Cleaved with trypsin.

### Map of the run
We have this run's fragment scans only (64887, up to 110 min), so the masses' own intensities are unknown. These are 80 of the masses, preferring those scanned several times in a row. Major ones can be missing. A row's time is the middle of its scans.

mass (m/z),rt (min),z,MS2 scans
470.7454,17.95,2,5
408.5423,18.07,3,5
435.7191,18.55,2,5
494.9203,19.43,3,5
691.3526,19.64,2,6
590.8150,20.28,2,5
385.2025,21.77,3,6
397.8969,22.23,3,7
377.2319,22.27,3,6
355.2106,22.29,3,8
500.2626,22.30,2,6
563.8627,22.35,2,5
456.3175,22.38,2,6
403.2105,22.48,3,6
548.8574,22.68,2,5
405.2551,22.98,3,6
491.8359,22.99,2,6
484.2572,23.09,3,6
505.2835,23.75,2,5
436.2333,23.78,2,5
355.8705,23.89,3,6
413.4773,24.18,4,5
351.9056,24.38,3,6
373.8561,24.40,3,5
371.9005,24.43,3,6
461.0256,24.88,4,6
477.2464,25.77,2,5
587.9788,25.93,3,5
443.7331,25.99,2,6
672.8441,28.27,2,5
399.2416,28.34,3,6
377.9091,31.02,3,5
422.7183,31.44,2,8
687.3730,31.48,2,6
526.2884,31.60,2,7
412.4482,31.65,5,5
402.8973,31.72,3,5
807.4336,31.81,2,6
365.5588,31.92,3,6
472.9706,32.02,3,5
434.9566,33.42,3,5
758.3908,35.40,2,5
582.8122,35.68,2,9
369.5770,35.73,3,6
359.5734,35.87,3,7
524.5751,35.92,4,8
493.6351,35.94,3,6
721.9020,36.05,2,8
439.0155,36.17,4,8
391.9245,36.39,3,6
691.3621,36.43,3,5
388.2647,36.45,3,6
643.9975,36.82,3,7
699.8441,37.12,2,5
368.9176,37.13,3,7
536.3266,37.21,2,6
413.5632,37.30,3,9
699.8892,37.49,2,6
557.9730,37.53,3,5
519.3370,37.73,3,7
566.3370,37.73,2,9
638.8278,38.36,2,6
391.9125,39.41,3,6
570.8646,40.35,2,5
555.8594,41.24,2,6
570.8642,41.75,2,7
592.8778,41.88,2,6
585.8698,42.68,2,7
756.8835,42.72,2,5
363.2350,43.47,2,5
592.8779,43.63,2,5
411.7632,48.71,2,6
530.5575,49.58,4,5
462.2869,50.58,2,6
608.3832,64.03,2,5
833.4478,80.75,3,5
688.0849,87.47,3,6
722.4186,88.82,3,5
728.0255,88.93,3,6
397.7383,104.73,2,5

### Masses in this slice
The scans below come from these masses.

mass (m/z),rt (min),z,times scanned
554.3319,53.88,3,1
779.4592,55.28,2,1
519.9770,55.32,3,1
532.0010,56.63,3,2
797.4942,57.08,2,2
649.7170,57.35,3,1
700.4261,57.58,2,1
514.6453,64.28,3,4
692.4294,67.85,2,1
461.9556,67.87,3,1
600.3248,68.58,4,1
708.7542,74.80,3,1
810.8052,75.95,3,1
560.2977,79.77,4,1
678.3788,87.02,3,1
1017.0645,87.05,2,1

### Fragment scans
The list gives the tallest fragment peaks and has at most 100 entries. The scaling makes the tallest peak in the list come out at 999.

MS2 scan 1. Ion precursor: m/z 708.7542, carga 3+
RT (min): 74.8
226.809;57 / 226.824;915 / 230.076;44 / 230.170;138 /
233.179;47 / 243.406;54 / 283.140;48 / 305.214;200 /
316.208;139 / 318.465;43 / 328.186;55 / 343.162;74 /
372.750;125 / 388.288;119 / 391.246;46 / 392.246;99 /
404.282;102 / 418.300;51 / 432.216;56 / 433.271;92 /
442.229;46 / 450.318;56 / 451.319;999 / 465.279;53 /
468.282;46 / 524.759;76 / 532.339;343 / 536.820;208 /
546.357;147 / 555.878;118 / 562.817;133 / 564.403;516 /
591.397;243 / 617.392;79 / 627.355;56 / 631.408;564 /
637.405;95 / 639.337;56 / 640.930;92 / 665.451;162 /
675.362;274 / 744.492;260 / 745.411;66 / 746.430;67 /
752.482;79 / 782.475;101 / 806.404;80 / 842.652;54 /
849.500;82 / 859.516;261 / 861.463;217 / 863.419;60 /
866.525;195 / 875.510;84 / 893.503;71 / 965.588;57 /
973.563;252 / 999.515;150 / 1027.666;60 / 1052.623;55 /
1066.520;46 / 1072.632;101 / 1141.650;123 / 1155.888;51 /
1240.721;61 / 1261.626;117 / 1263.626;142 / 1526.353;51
Assignments: internal DN = 230.076, whole tag = 305.214, internal VLD = 328.186, internal LDN = 343.162, b1+ = 404.282, internal VLDN = 442.229, y1+ = 451.319, b2+ = 532.339, y2+ = 564.403, b3+ = 631.408, y3+ = 665.451, b4+ = 744.492, y4+ = 752.482, y5-NH3+ = 849.500, b5+ = 859.516, y5+ = 866.525, y6+ = 965.588, b6+ = 973.563, y7+ = 1052.623, b7+ = 1072.632, b8-H2O+ = 1141.650, b9-H2O+ = 1240.721
Possible peptides:
  [TMTpro]-VQVLDNVSVNSTLK[TMTpro] (confidence 99%)
Probably mixed in: [TMTpro]-SPADMGTTM[Oxidation]QSMLK[TMTpro] (3+), giving b4+ = 675.362, y4+ = 782.475, b5+ = 806.404, b6+ = 863.419

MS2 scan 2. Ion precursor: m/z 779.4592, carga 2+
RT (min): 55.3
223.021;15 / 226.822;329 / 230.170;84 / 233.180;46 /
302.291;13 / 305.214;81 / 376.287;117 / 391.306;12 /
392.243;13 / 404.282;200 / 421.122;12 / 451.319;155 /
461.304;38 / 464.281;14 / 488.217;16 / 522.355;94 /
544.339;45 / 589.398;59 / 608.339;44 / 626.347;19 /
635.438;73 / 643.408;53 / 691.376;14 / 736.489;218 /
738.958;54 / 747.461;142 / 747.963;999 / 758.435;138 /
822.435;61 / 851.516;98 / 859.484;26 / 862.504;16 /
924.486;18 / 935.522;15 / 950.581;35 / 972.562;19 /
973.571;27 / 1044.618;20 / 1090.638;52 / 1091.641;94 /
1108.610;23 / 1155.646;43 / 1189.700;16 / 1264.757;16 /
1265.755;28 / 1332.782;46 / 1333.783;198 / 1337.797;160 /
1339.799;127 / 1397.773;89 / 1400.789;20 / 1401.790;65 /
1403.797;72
Assignments: whole tag = 305.214, a1+ = 376.287, b1+ = 404.282, y1+ = 451.319, b2+ = 461.304, y2+ = 522.355, b3-CH4SO+ = 544.339, b3+ = 608.339, y3+ = 635.438, b4-CH4SO+ = 643.408, y4+ = 736.489, parent-CH4SO++ = 747.461, b5-CH4SO+ = 758.435, b5+ = 822.435, y5+ = 851.516, b6-CH4SO+ = 859.484, y6+ = 950.581, b7-CH4SO+ = 972.562, y8-CH4SO+ = 1090.638
Possible peptides:
  [TMTpro]-VGM[Oxidation]VN[Deamidated]TLAK[TMTpro] (confidence 99%)

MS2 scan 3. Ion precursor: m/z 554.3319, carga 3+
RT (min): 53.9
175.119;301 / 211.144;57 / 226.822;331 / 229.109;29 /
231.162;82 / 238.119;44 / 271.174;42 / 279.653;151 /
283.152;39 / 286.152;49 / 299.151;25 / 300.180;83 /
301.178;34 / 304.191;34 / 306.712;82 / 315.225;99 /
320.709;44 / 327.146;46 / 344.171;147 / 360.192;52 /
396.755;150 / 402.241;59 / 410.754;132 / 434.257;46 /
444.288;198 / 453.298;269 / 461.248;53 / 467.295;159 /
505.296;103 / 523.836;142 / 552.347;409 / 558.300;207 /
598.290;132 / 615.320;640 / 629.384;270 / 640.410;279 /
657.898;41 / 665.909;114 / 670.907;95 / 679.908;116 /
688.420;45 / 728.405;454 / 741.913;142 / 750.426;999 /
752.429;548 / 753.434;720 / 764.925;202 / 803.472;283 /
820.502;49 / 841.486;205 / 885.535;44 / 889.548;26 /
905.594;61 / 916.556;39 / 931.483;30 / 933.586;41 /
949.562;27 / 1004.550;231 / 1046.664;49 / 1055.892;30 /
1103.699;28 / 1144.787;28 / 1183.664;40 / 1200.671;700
Assignments: y1+ = 175.119, b1++ = 231.162, b2-NH3++ = 271.174, y5++ = 279.653, y2-NH3+ = 286.152, b3-NH3++ = 320.709, internal PVY = 360.192, b4-NH3++ = 402.241, b4++ = 410.754, y4+ = 461.248, b5++ = 467.295, b6++ = 523.836, b7++ = 552.347, y5+ = 558.300, y6-NH3+ = 598.290, y6+ = 615.320, b9++ = 629.384, b3-NH3+ = 640.410, b10-H2O++ = 670.907, b10++ = 679.908, y7+ = 728.405, b4-NH3+ = 803.472, b4+ = 820.502, y8+ = 841.486, a5+ = 905.594, b5-NH3+ = 916.556, b5+ = 933.586, y9+ = 1004.550, b6+ = 1046.664, b7+ = 1103.699, y11+ = 1200.671
Possible peptides:
  [TMTpro]-RPVYILGPGTQR (confidence 99%)

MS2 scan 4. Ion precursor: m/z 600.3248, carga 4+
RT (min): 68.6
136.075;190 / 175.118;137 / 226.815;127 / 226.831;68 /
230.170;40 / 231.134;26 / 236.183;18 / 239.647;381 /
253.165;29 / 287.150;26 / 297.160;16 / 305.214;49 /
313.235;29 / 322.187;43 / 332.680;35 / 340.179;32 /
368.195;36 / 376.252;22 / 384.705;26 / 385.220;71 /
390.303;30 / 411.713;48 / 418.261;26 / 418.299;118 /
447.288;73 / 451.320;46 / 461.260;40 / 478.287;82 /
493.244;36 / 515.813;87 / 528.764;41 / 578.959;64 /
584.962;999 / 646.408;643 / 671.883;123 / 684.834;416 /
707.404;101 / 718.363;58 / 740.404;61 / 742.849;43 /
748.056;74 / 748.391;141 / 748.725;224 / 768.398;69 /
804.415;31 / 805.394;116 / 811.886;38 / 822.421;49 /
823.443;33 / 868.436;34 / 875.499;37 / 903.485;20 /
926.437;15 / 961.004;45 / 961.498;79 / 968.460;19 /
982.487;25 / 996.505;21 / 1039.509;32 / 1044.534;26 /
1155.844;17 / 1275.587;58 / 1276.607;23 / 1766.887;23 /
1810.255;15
Assignments: imm(Y) = 136.075, y1+ = 175.118, y3-NH3++ = 231.134, y3++ = 239.647, y4++ = 297.160, whole tag = 305.214, y5++ = 332.680, y6++ = 368.195, internal DIR = 385.220, a1+ = 390.303, y7++ = 411.713, b1+ = 418.299, y3-NH3+ = 461.260, y3+ = 478.287, y8++ = 493.244, b6++ = 515.813, y9++ = 528.764, y15+++ = 584.962, b3+ = 646.408, b9++ = 671.883, y12++ = 684.834, b10++ = 707.404, y6-NH3+ = 718.363, y7-H2O+ = 804.415, y7-NH3+ = 805.394, y14-NH3++ = 811.886, y7+ = 822.421, b12-H2O++ = 823.443, y15-NH3++ = 868.436, b14++ = 903.485, b15++ = 961.004, b15++ 13C = 961.498, y8-NH3+ = 968.460, y17-NH3++ = 982.487
Possible peptides:
  [TMTpro]-LLDIRDPSQAYSAADFRR (confidence 99%)

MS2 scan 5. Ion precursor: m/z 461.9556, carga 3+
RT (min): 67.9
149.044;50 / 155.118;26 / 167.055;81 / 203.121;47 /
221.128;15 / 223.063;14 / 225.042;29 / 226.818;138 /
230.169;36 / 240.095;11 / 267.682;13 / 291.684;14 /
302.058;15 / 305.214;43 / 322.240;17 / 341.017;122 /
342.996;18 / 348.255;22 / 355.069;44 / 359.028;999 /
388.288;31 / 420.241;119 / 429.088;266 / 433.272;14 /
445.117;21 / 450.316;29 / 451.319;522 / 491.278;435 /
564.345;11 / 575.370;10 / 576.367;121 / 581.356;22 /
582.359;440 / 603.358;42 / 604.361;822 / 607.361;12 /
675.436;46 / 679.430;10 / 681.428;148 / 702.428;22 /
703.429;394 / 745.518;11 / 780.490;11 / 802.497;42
Assignments: y2++ = 291.684, whole tag = 305.214, b1+ = 420.241, y1+ = 451.319, b2+ = 491.278, y2-H2O+ = 564.345, a3+ = 576.367, y2+ = 582.359, b3+ = 604.361, a4+ = 675.436, y3+ = 681.428, b4+ = 703.429, y4+ = 780.490, b5+ = 802.497
Possible peptides:
  [TMTpro]-DALVVMK[TMTpro] (confidence 99%)

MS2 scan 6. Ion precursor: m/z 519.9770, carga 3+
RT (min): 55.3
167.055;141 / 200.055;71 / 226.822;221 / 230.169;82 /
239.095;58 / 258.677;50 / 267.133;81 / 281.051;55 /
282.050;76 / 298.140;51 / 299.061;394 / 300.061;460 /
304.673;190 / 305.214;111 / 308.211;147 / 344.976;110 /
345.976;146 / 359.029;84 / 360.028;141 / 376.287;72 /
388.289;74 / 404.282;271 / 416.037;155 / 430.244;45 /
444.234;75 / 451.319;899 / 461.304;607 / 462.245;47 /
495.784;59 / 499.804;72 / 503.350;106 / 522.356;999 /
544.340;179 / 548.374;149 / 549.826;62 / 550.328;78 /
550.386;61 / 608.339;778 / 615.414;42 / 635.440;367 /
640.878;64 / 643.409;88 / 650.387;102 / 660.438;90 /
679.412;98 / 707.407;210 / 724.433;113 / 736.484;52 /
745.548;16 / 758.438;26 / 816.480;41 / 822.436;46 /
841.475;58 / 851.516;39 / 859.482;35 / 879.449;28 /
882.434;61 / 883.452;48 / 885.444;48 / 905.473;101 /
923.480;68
Same neutral mass as scan 2, at another charge and at about the same time. Shared peaks include that scan's b2+, b3+, b5+, y1+, y2+, y3+, y4+ and y5+.
Assignments: whole tag = 305.214, a1+ = 376.287, b1+ = 404.282, y1+ = 451.319, b2+ = 461.304, y2+ = 522.356, b3-CH4SO+ = 544.340, b3+ = 608.339, y3+ = 635.440, b4-CH4SO+ = 643.409, a4+ = 679.412, b4+ = 707.407, y4+ = 736.484, b5-CH4SO+ = 758.438, b5+ = 822.436, y5+ = 851.516, b6-CH4SO+ = 859.482, b6-H2O+ = 905.473, b6+ = 923.480
Possible peptides:
  [TMTpro]-VGM[Oxidation]VN[Deamidated]TLAK[TMTpro] (confidence 99%)

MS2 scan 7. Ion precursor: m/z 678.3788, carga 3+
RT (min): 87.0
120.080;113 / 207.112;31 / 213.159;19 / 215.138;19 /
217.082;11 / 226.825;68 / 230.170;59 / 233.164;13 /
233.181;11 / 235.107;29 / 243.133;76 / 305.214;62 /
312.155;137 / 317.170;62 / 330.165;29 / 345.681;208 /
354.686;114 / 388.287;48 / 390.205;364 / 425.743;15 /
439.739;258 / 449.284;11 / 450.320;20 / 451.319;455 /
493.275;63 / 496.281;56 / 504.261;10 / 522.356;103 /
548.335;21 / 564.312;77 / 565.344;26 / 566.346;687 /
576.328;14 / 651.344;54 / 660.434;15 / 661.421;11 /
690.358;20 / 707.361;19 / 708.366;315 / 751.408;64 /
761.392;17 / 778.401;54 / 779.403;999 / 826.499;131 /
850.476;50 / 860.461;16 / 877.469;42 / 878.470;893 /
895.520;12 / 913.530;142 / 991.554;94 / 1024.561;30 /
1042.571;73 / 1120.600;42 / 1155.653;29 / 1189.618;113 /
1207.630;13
Assignments: imm(F) = 120.080, internal SF-CO = 207.112, internal VI = 213.159, internal IE-CO = 215.138, internal ES = 217.082, internal SF = 235.107, internal IE = 243.133, whole tag = 305.214, internal IES-H2O = 312.155, internal IES = 330.165, y1+ = 451.319, b2+ = 493.275, y2-H2O+ = 548.335, b3+ = 564.312, y2+ = 566.346, b4+ = 651.344, y3-H2O+ = 661.421, b5-H2O+ = 690.358, b5+ = 708.366, a6+ = 751.408, b6-H2O+ = 761.392, b6+ = 779.403, y4+ = 826.499, a7+ = 850.476, b7-H2O+ = 860.461, b7+ = 878.470, y5-H2O+ = 895.520, y5+ = 913.530, b8+ = 991.554, y6-H2O+ = 1024.561, y6+ = 1042.571, b9+ = 1120.600, y7+ = 1155.653, b10-H2O+ = 1189.618, b10+ = 1207.630
Possible peptides:
  [TMTpro]-GMASGAVIESFLDK[TMTpro] (confidence 99%)

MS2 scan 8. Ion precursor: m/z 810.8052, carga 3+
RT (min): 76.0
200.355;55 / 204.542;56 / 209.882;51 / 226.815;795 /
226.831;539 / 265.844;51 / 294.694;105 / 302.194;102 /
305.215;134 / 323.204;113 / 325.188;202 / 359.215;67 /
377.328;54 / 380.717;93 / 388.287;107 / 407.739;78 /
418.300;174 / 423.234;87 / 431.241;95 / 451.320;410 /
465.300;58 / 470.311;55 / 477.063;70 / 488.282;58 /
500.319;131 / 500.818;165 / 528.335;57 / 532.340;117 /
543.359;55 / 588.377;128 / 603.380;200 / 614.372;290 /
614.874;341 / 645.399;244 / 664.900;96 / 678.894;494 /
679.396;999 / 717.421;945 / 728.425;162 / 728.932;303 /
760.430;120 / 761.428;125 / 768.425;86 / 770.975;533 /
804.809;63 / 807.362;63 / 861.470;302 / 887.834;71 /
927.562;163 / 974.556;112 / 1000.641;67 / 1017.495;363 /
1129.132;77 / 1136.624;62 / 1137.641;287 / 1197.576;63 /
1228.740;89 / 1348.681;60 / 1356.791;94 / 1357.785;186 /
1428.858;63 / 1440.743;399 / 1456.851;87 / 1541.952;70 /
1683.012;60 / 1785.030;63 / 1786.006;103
Assignments: y2++ = 294.694, whole tag = 305.215, y3++ = 323.204, y4++ = 380.717, y5++ = 431.241, y1+ = 451.320, b7++ = 500.319, b7++ 13C = 500.818, y2+ = 588.377, b9++ = 614.372, b9++ 13C = 614.874, y3+ = 645.399, b10++ = 678.894, b10++ 13C = 679.396, b11++ = 728.425, b11++ 13C = 728.932, y4+ = 760.430, y4+ 13C = 761.428, y5+ = 861.470, y6+ = 974.556, b10+ = 1356.791, b10+ 13C = 1357.785, b14+ = 1785.030
Possible peptides:
  [TMTpro]-RGSLPIALDEVITDGHK[TMTpro] picked at isotope +1 (confidence 90%)

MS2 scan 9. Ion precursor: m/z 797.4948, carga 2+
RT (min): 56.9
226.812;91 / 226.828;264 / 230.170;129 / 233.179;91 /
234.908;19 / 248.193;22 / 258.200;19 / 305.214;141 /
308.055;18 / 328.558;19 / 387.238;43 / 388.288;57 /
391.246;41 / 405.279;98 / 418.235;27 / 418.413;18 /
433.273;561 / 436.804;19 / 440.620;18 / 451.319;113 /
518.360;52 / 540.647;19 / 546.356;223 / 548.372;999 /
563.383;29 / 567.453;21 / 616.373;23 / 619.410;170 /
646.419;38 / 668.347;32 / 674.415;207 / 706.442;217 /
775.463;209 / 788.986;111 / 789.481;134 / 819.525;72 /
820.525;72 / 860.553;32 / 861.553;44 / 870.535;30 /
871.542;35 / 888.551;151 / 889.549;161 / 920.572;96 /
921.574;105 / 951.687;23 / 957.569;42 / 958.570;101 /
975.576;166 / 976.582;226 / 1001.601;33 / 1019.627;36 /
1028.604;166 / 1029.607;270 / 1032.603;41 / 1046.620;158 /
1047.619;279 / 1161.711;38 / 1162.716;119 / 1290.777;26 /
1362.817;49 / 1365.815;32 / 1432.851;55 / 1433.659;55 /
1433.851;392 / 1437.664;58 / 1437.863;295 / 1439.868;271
Assignments: whole tag = 305.214, a1+ = 405.279, b1+ = 433.273, y1+ = 451.319, a2+ = 518.360, b2+ = 546.356, y2+ = 548.372, y3+ = 619.410, a3+ = 646.419, b3+ = 674.415, y4+ = 706.442, b4+ = 775.463, parent-NH3++ = 788.986, parent-NH3++ 13C = 789.481, y5+ = 819.525, y5+ 13C = 820.525, a5+ = 860.553, b5-H2O+ = 870.535, b5+ = 888.551, b5+ 13C = 889.549, y6+ = 920.572, y6+ 13C = 921.574, b6-H2O+ = 957.569, b6+ = 975.576, b7-H2O+ = 1028.604, b7+ = 1046.620, y8+ = 1161.711
Possible peptides:
  [TMTpro]-QLQTLSAPK[TMTpro] (confidence 99%)

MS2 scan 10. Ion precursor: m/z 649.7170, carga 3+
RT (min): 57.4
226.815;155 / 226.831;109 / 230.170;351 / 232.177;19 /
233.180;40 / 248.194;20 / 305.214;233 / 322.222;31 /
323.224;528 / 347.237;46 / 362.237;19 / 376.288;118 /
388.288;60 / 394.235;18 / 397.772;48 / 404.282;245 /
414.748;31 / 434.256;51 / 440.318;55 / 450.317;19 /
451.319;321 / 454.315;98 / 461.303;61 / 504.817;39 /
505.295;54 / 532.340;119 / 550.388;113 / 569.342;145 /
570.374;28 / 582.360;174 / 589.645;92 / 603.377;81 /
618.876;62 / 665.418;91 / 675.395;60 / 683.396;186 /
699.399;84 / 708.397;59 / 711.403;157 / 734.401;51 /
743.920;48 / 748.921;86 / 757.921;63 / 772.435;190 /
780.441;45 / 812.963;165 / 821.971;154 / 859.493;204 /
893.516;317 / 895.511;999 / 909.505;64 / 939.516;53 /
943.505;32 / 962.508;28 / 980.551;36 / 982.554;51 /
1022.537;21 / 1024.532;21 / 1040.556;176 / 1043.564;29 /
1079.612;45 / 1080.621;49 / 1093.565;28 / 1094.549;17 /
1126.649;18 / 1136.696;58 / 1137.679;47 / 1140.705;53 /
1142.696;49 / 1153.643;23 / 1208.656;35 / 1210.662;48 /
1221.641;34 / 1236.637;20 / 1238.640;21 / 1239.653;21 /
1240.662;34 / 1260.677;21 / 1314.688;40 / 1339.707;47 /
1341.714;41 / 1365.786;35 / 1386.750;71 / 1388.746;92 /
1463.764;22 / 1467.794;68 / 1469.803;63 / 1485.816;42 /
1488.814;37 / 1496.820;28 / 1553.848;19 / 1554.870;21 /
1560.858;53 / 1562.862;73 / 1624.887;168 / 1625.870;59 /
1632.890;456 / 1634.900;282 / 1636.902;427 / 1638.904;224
Assignments: whole tag = 305.214, b1+ = 434.256, y1+ = 451.319, y2+ = 582.360, b5++ = 618.876, b6++ = 683.396, y3+ = 711.403, b7++ = 748.921, b6+ = 1365.786, b7+ = 1496.820
Possible peptides:
  [TMTpro]-EK[TMTpro]ELQEMK[TMTpro] (confidence 25%)

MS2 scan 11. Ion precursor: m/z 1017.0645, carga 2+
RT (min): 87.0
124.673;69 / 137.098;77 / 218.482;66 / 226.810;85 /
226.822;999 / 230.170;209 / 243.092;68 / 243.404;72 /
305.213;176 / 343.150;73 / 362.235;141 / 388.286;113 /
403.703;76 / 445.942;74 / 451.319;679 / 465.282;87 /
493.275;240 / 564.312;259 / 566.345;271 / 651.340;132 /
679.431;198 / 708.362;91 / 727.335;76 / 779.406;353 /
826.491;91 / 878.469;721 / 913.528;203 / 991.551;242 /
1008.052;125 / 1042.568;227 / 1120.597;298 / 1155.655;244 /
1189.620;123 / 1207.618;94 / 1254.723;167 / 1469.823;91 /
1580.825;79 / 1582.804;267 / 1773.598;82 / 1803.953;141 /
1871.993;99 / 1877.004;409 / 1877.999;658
The same neutral mass as scan 7, at another charge and at about the same time. Recurring here: scan 7's b9+, b10+, y1+, y2+, y4+, y5+, y6+ and y7+.
Assignments: whole tag = 305.213, b1+ = 362.235, y1+ = 451.319, a2+ = 465.282, b2+ = 493.275, b3+ = 564.312, y2+ = 566.345, b4+ = 651.340, y3+ = 679.431, b5+ = 708.362, b6+ = 779.406, y4+ = 826.491, b7+ = 878.469, y5+ = 913.528, b8+ = 991.551, parent-H2O++ = 1008.052, y6+ = 1042.568, b9+ = 1120.597, y7+ = 1155.655, b10-H2O+ = 1189.620, b10+ = 1207.618, y8+ = 1254.723, y11+ = 1469.823, b13+ = 1582.804
Possible peptides:
  [TMTpro]-GMASGAVIESFLDK[TMTpro] (confidence 99%)

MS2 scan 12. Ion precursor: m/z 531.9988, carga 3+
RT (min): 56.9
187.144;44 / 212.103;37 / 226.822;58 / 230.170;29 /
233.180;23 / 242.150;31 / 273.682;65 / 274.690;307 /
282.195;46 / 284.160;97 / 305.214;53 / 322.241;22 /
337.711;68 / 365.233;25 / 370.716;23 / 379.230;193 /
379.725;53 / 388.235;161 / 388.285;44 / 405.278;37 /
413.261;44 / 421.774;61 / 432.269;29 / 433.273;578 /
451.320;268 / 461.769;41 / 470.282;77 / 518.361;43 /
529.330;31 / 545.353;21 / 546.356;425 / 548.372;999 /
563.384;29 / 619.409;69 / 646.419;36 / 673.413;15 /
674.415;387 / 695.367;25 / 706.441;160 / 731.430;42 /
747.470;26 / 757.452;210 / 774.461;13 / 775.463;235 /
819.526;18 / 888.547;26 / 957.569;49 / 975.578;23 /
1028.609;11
The same neutral mass as scan 9, at another charge and at about the same time. The peaks in common include that scan's b4+, b5+, b6+, y1+, y2+, y3+, y4+ and y5+.
Assignments: internal LQ = 242.150, y2++ = 274.690, whole tag = 305.214, a1+ = 405.278, b1+ = 433.273, y1+ = 451.320, a2+ = 518.361, b2-NH3+ = 529.330, b2+ = 546.356, y2+ = 548.372, y3+ = 619.409, a3+ = 646.419, b3+ = 674.415, y4+ = 706.441, a4+ = 747.470, b4-H2O+ = 757.452, b4+ = 775.463, y5+ = 819.526, b5+ = 888.547, b6-H2O+ = 957.569, b6+ = 975.578, b7-H2O+ = 1028.609
Possible peptides:
  [TMTpro]-QLQTLSAPK[TMTpro] (confidence 99%)

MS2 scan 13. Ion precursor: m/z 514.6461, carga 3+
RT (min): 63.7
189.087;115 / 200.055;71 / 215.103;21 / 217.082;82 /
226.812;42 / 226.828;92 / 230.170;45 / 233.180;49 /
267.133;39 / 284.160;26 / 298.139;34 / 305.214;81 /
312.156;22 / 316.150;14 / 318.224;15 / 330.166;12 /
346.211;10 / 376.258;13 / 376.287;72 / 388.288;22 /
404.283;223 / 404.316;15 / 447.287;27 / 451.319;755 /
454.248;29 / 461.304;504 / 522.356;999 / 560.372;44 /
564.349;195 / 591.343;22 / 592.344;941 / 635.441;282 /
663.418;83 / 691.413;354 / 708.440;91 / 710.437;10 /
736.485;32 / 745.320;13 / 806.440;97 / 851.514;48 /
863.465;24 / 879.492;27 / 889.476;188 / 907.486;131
Relative to scan 2, this peptide measures about 15.99 Da lighter. The peaks in common include scan 2's b1+, b2+, y1+, y2+, y3+, y4+ and y5+. Shifted by that mass: that scan's b3+ to 592.344, b5+ to 806.440.
Assignments: internal N[Deamidated]T-CO = 189.087, internal VN[Deamidated] = 215.103, internal N[Deamidated]T = 217.082, internal VN[Deamidated]T-H2O = 298.139, whole tag = 305.214, internal N[Deamidated]TL-H2O = 312.156, internal VN[Deamidated]T = 316.150, y3++ = 318.224, internal N[Deamidated]TL = 330.166, a1+ = 376.287, b1+ = 404.283, y1+ = 451.319, b2+ = 461.304, y2+ = 522.356, a3+ = 564.349, b3+ = 592.344, y3+ = 635.441, a4+ = 663.418, b4+ = 691.413, y4+ = 736.485, b5+ = 806.440, y5+ = 851.514, a6+ = 879.492, b6-H2O+ = 889.476, b6+ = 907.486
Possible peptides:
  [TMTpro]-VGMVN[Deamidated]TLAK[TMTpro] (confidence 99%)

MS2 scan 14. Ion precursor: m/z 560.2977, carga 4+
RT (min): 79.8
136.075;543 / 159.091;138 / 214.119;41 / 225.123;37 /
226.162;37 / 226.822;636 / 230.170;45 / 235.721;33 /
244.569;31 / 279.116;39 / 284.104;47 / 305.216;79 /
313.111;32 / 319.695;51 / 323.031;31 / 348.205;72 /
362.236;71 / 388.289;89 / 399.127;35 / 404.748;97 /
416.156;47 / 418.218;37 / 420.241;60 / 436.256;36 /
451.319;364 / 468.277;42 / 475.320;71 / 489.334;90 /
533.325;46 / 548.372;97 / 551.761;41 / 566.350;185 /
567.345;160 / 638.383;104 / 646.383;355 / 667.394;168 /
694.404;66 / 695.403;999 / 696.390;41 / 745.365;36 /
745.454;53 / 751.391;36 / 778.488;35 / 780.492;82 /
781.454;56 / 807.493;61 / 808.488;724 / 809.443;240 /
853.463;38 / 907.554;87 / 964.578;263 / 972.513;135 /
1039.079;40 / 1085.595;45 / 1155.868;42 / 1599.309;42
Assignments: imm(Y) = 136.075, imm(W) = 159.091, y1++ = 226.162, whole tag = 305.216, b1+ = 362.236, internal WND = 416.156, y1+ = 451.319, b2+ = 475.320, y2+ = 566.350, b5+ = 646.383, y3+ = 667.394, a6+ = 781.454, b6+ = 809.443, y5+ = 853.463, b7+ = 972.513, b8+ = 1085.595
Possible peptides:
  [TMTpro]-GLGGGYYLWNDATDK[TMTpro] (confidence 99%)

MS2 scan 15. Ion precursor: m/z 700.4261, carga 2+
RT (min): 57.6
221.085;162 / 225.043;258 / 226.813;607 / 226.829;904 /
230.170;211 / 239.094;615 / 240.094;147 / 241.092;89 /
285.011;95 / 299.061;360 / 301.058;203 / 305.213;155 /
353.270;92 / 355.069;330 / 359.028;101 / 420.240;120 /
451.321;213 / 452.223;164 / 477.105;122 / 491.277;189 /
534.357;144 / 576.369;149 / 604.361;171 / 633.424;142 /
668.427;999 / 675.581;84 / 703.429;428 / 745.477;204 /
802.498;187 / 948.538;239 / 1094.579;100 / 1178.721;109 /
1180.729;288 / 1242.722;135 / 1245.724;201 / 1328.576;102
Against scan 5, the neutral mass is about 15.99 Da heavier. The peaks in common include that scan's b1+, b2+, b3+, b4+, b5+ and y1+.
Assignments: whole tag = 305.213, b1+ = 420.240, y1+ = 451.321, b2+ = 491.277, y2-CH4SO+ = 534.357, a3+ = 576.369, b3+ = 604.361, y3-CH4SO+ = 633.424, parent-CH4SO++ = 668.427, b4+ = 703.429, b5+ = 802.498
Possible peptides:
  [TMTpro]-DALVVM[Oxidation]K[TMTpro] (confidence 99%)

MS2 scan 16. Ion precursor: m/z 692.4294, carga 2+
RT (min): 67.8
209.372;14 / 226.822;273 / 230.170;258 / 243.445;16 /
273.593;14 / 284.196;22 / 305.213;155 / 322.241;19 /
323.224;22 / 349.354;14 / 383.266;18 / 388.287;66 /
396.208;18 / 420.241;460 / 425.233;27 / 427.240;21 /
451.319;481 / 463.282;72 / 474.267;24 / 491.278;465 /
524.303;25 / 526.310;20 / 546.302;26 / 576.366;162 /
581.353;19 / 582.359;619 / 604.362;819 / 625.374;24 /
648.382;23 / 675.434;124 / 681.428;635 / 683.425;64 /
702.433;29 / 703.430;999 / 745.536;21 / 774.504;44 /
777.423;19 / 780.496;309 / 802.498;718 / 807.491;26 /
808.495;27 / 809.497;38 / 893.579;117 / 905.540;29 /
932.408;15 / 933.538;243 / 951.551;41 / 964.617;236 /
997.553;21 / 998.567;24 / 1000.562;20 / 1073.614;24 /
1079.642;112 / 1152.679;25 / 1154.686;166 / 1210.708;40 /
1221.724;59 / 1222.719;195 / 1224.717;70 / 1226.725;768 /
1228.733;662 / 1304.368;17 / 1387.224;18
The same neutral mass as scan 5, at another charge and at about the same time. Shared peaks include that scan's b2+, b3+, b4+, b5+, y1+, y2+, y3+ and y4+.
Assignments: internal ALV = 284.196, whole tag = 305.213, internal ALVV = 383.266, b1+ = 420.241, y1+ = 451.319, a2+ = 463.282, b2+ = 491.278, a3+ = 576.366, y2+ = 582.359, b3+ = 604.362, a4+ = 675.434, y3+ = 681.428, parent-H2O++ = 683.425, b4+ = 703.430, a5+ = 774.504, y4+ = 780.496, b5+ = 802.498, y5+ = 893.579, a6+ = 905.540, b6+ = 933.538, y6+ = 964.617
Possible peptides:
  [TMTpro]-DALVVMK[TMTpro] (confidence 99%)

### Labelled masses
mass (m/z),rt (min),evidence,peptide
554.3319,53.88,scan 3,[TMTpro]-RPVYILGPGTQR
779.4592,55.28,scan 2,[TMTpro]-VGM[Oxidation]VN[Deamidated]TLAK[TMTpro]
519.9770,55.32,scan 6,[TMTpro]-VGM[Oxidation]VN[Deamidated]TLAK[TMTpro]
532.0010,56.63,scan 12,[TMTpro]-QLQTLSAPK[TMTpro]
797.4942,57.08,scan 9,[TMTpro]-QLQTLSAPK[TMTpro]
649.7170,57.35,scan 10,[TMTpro]-EK[TMTpro]ELQEMK[TMTpro] (only a guess)
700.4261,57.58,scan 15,[TMTpro]-DALVVM[Oxidation]K[TMTpro]
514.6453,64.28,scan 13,[TMTpro]-VGMVN[Deamidated]TLAK[TMTpro]
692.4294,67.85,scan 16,[TMTpro]-DALVVMK[TMTpro]
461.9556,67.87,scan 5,[TMTpro]-DALVVMK[TMTpro]
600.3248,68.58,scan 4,[TMTpro]-LLDIRDPSQAYSAADFRR
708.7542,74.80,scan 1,[TMTpro]-VQVLDNVSVNSTLK[TMTpro]
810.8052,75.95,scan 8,[TMTpro]-RGSLPIALDEVITDGHK[TMTpro] picked at isotope +1
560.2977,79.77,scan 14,[TMTpro]-GLGGGYYLWNDATDK[TMTpro]
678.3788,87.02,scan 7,[TMTpro]-GMASGAVIESFLDK[TMTpro]
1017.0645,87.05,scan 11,[TMTpro]-GMASGAVIESFLDK[TMTpro]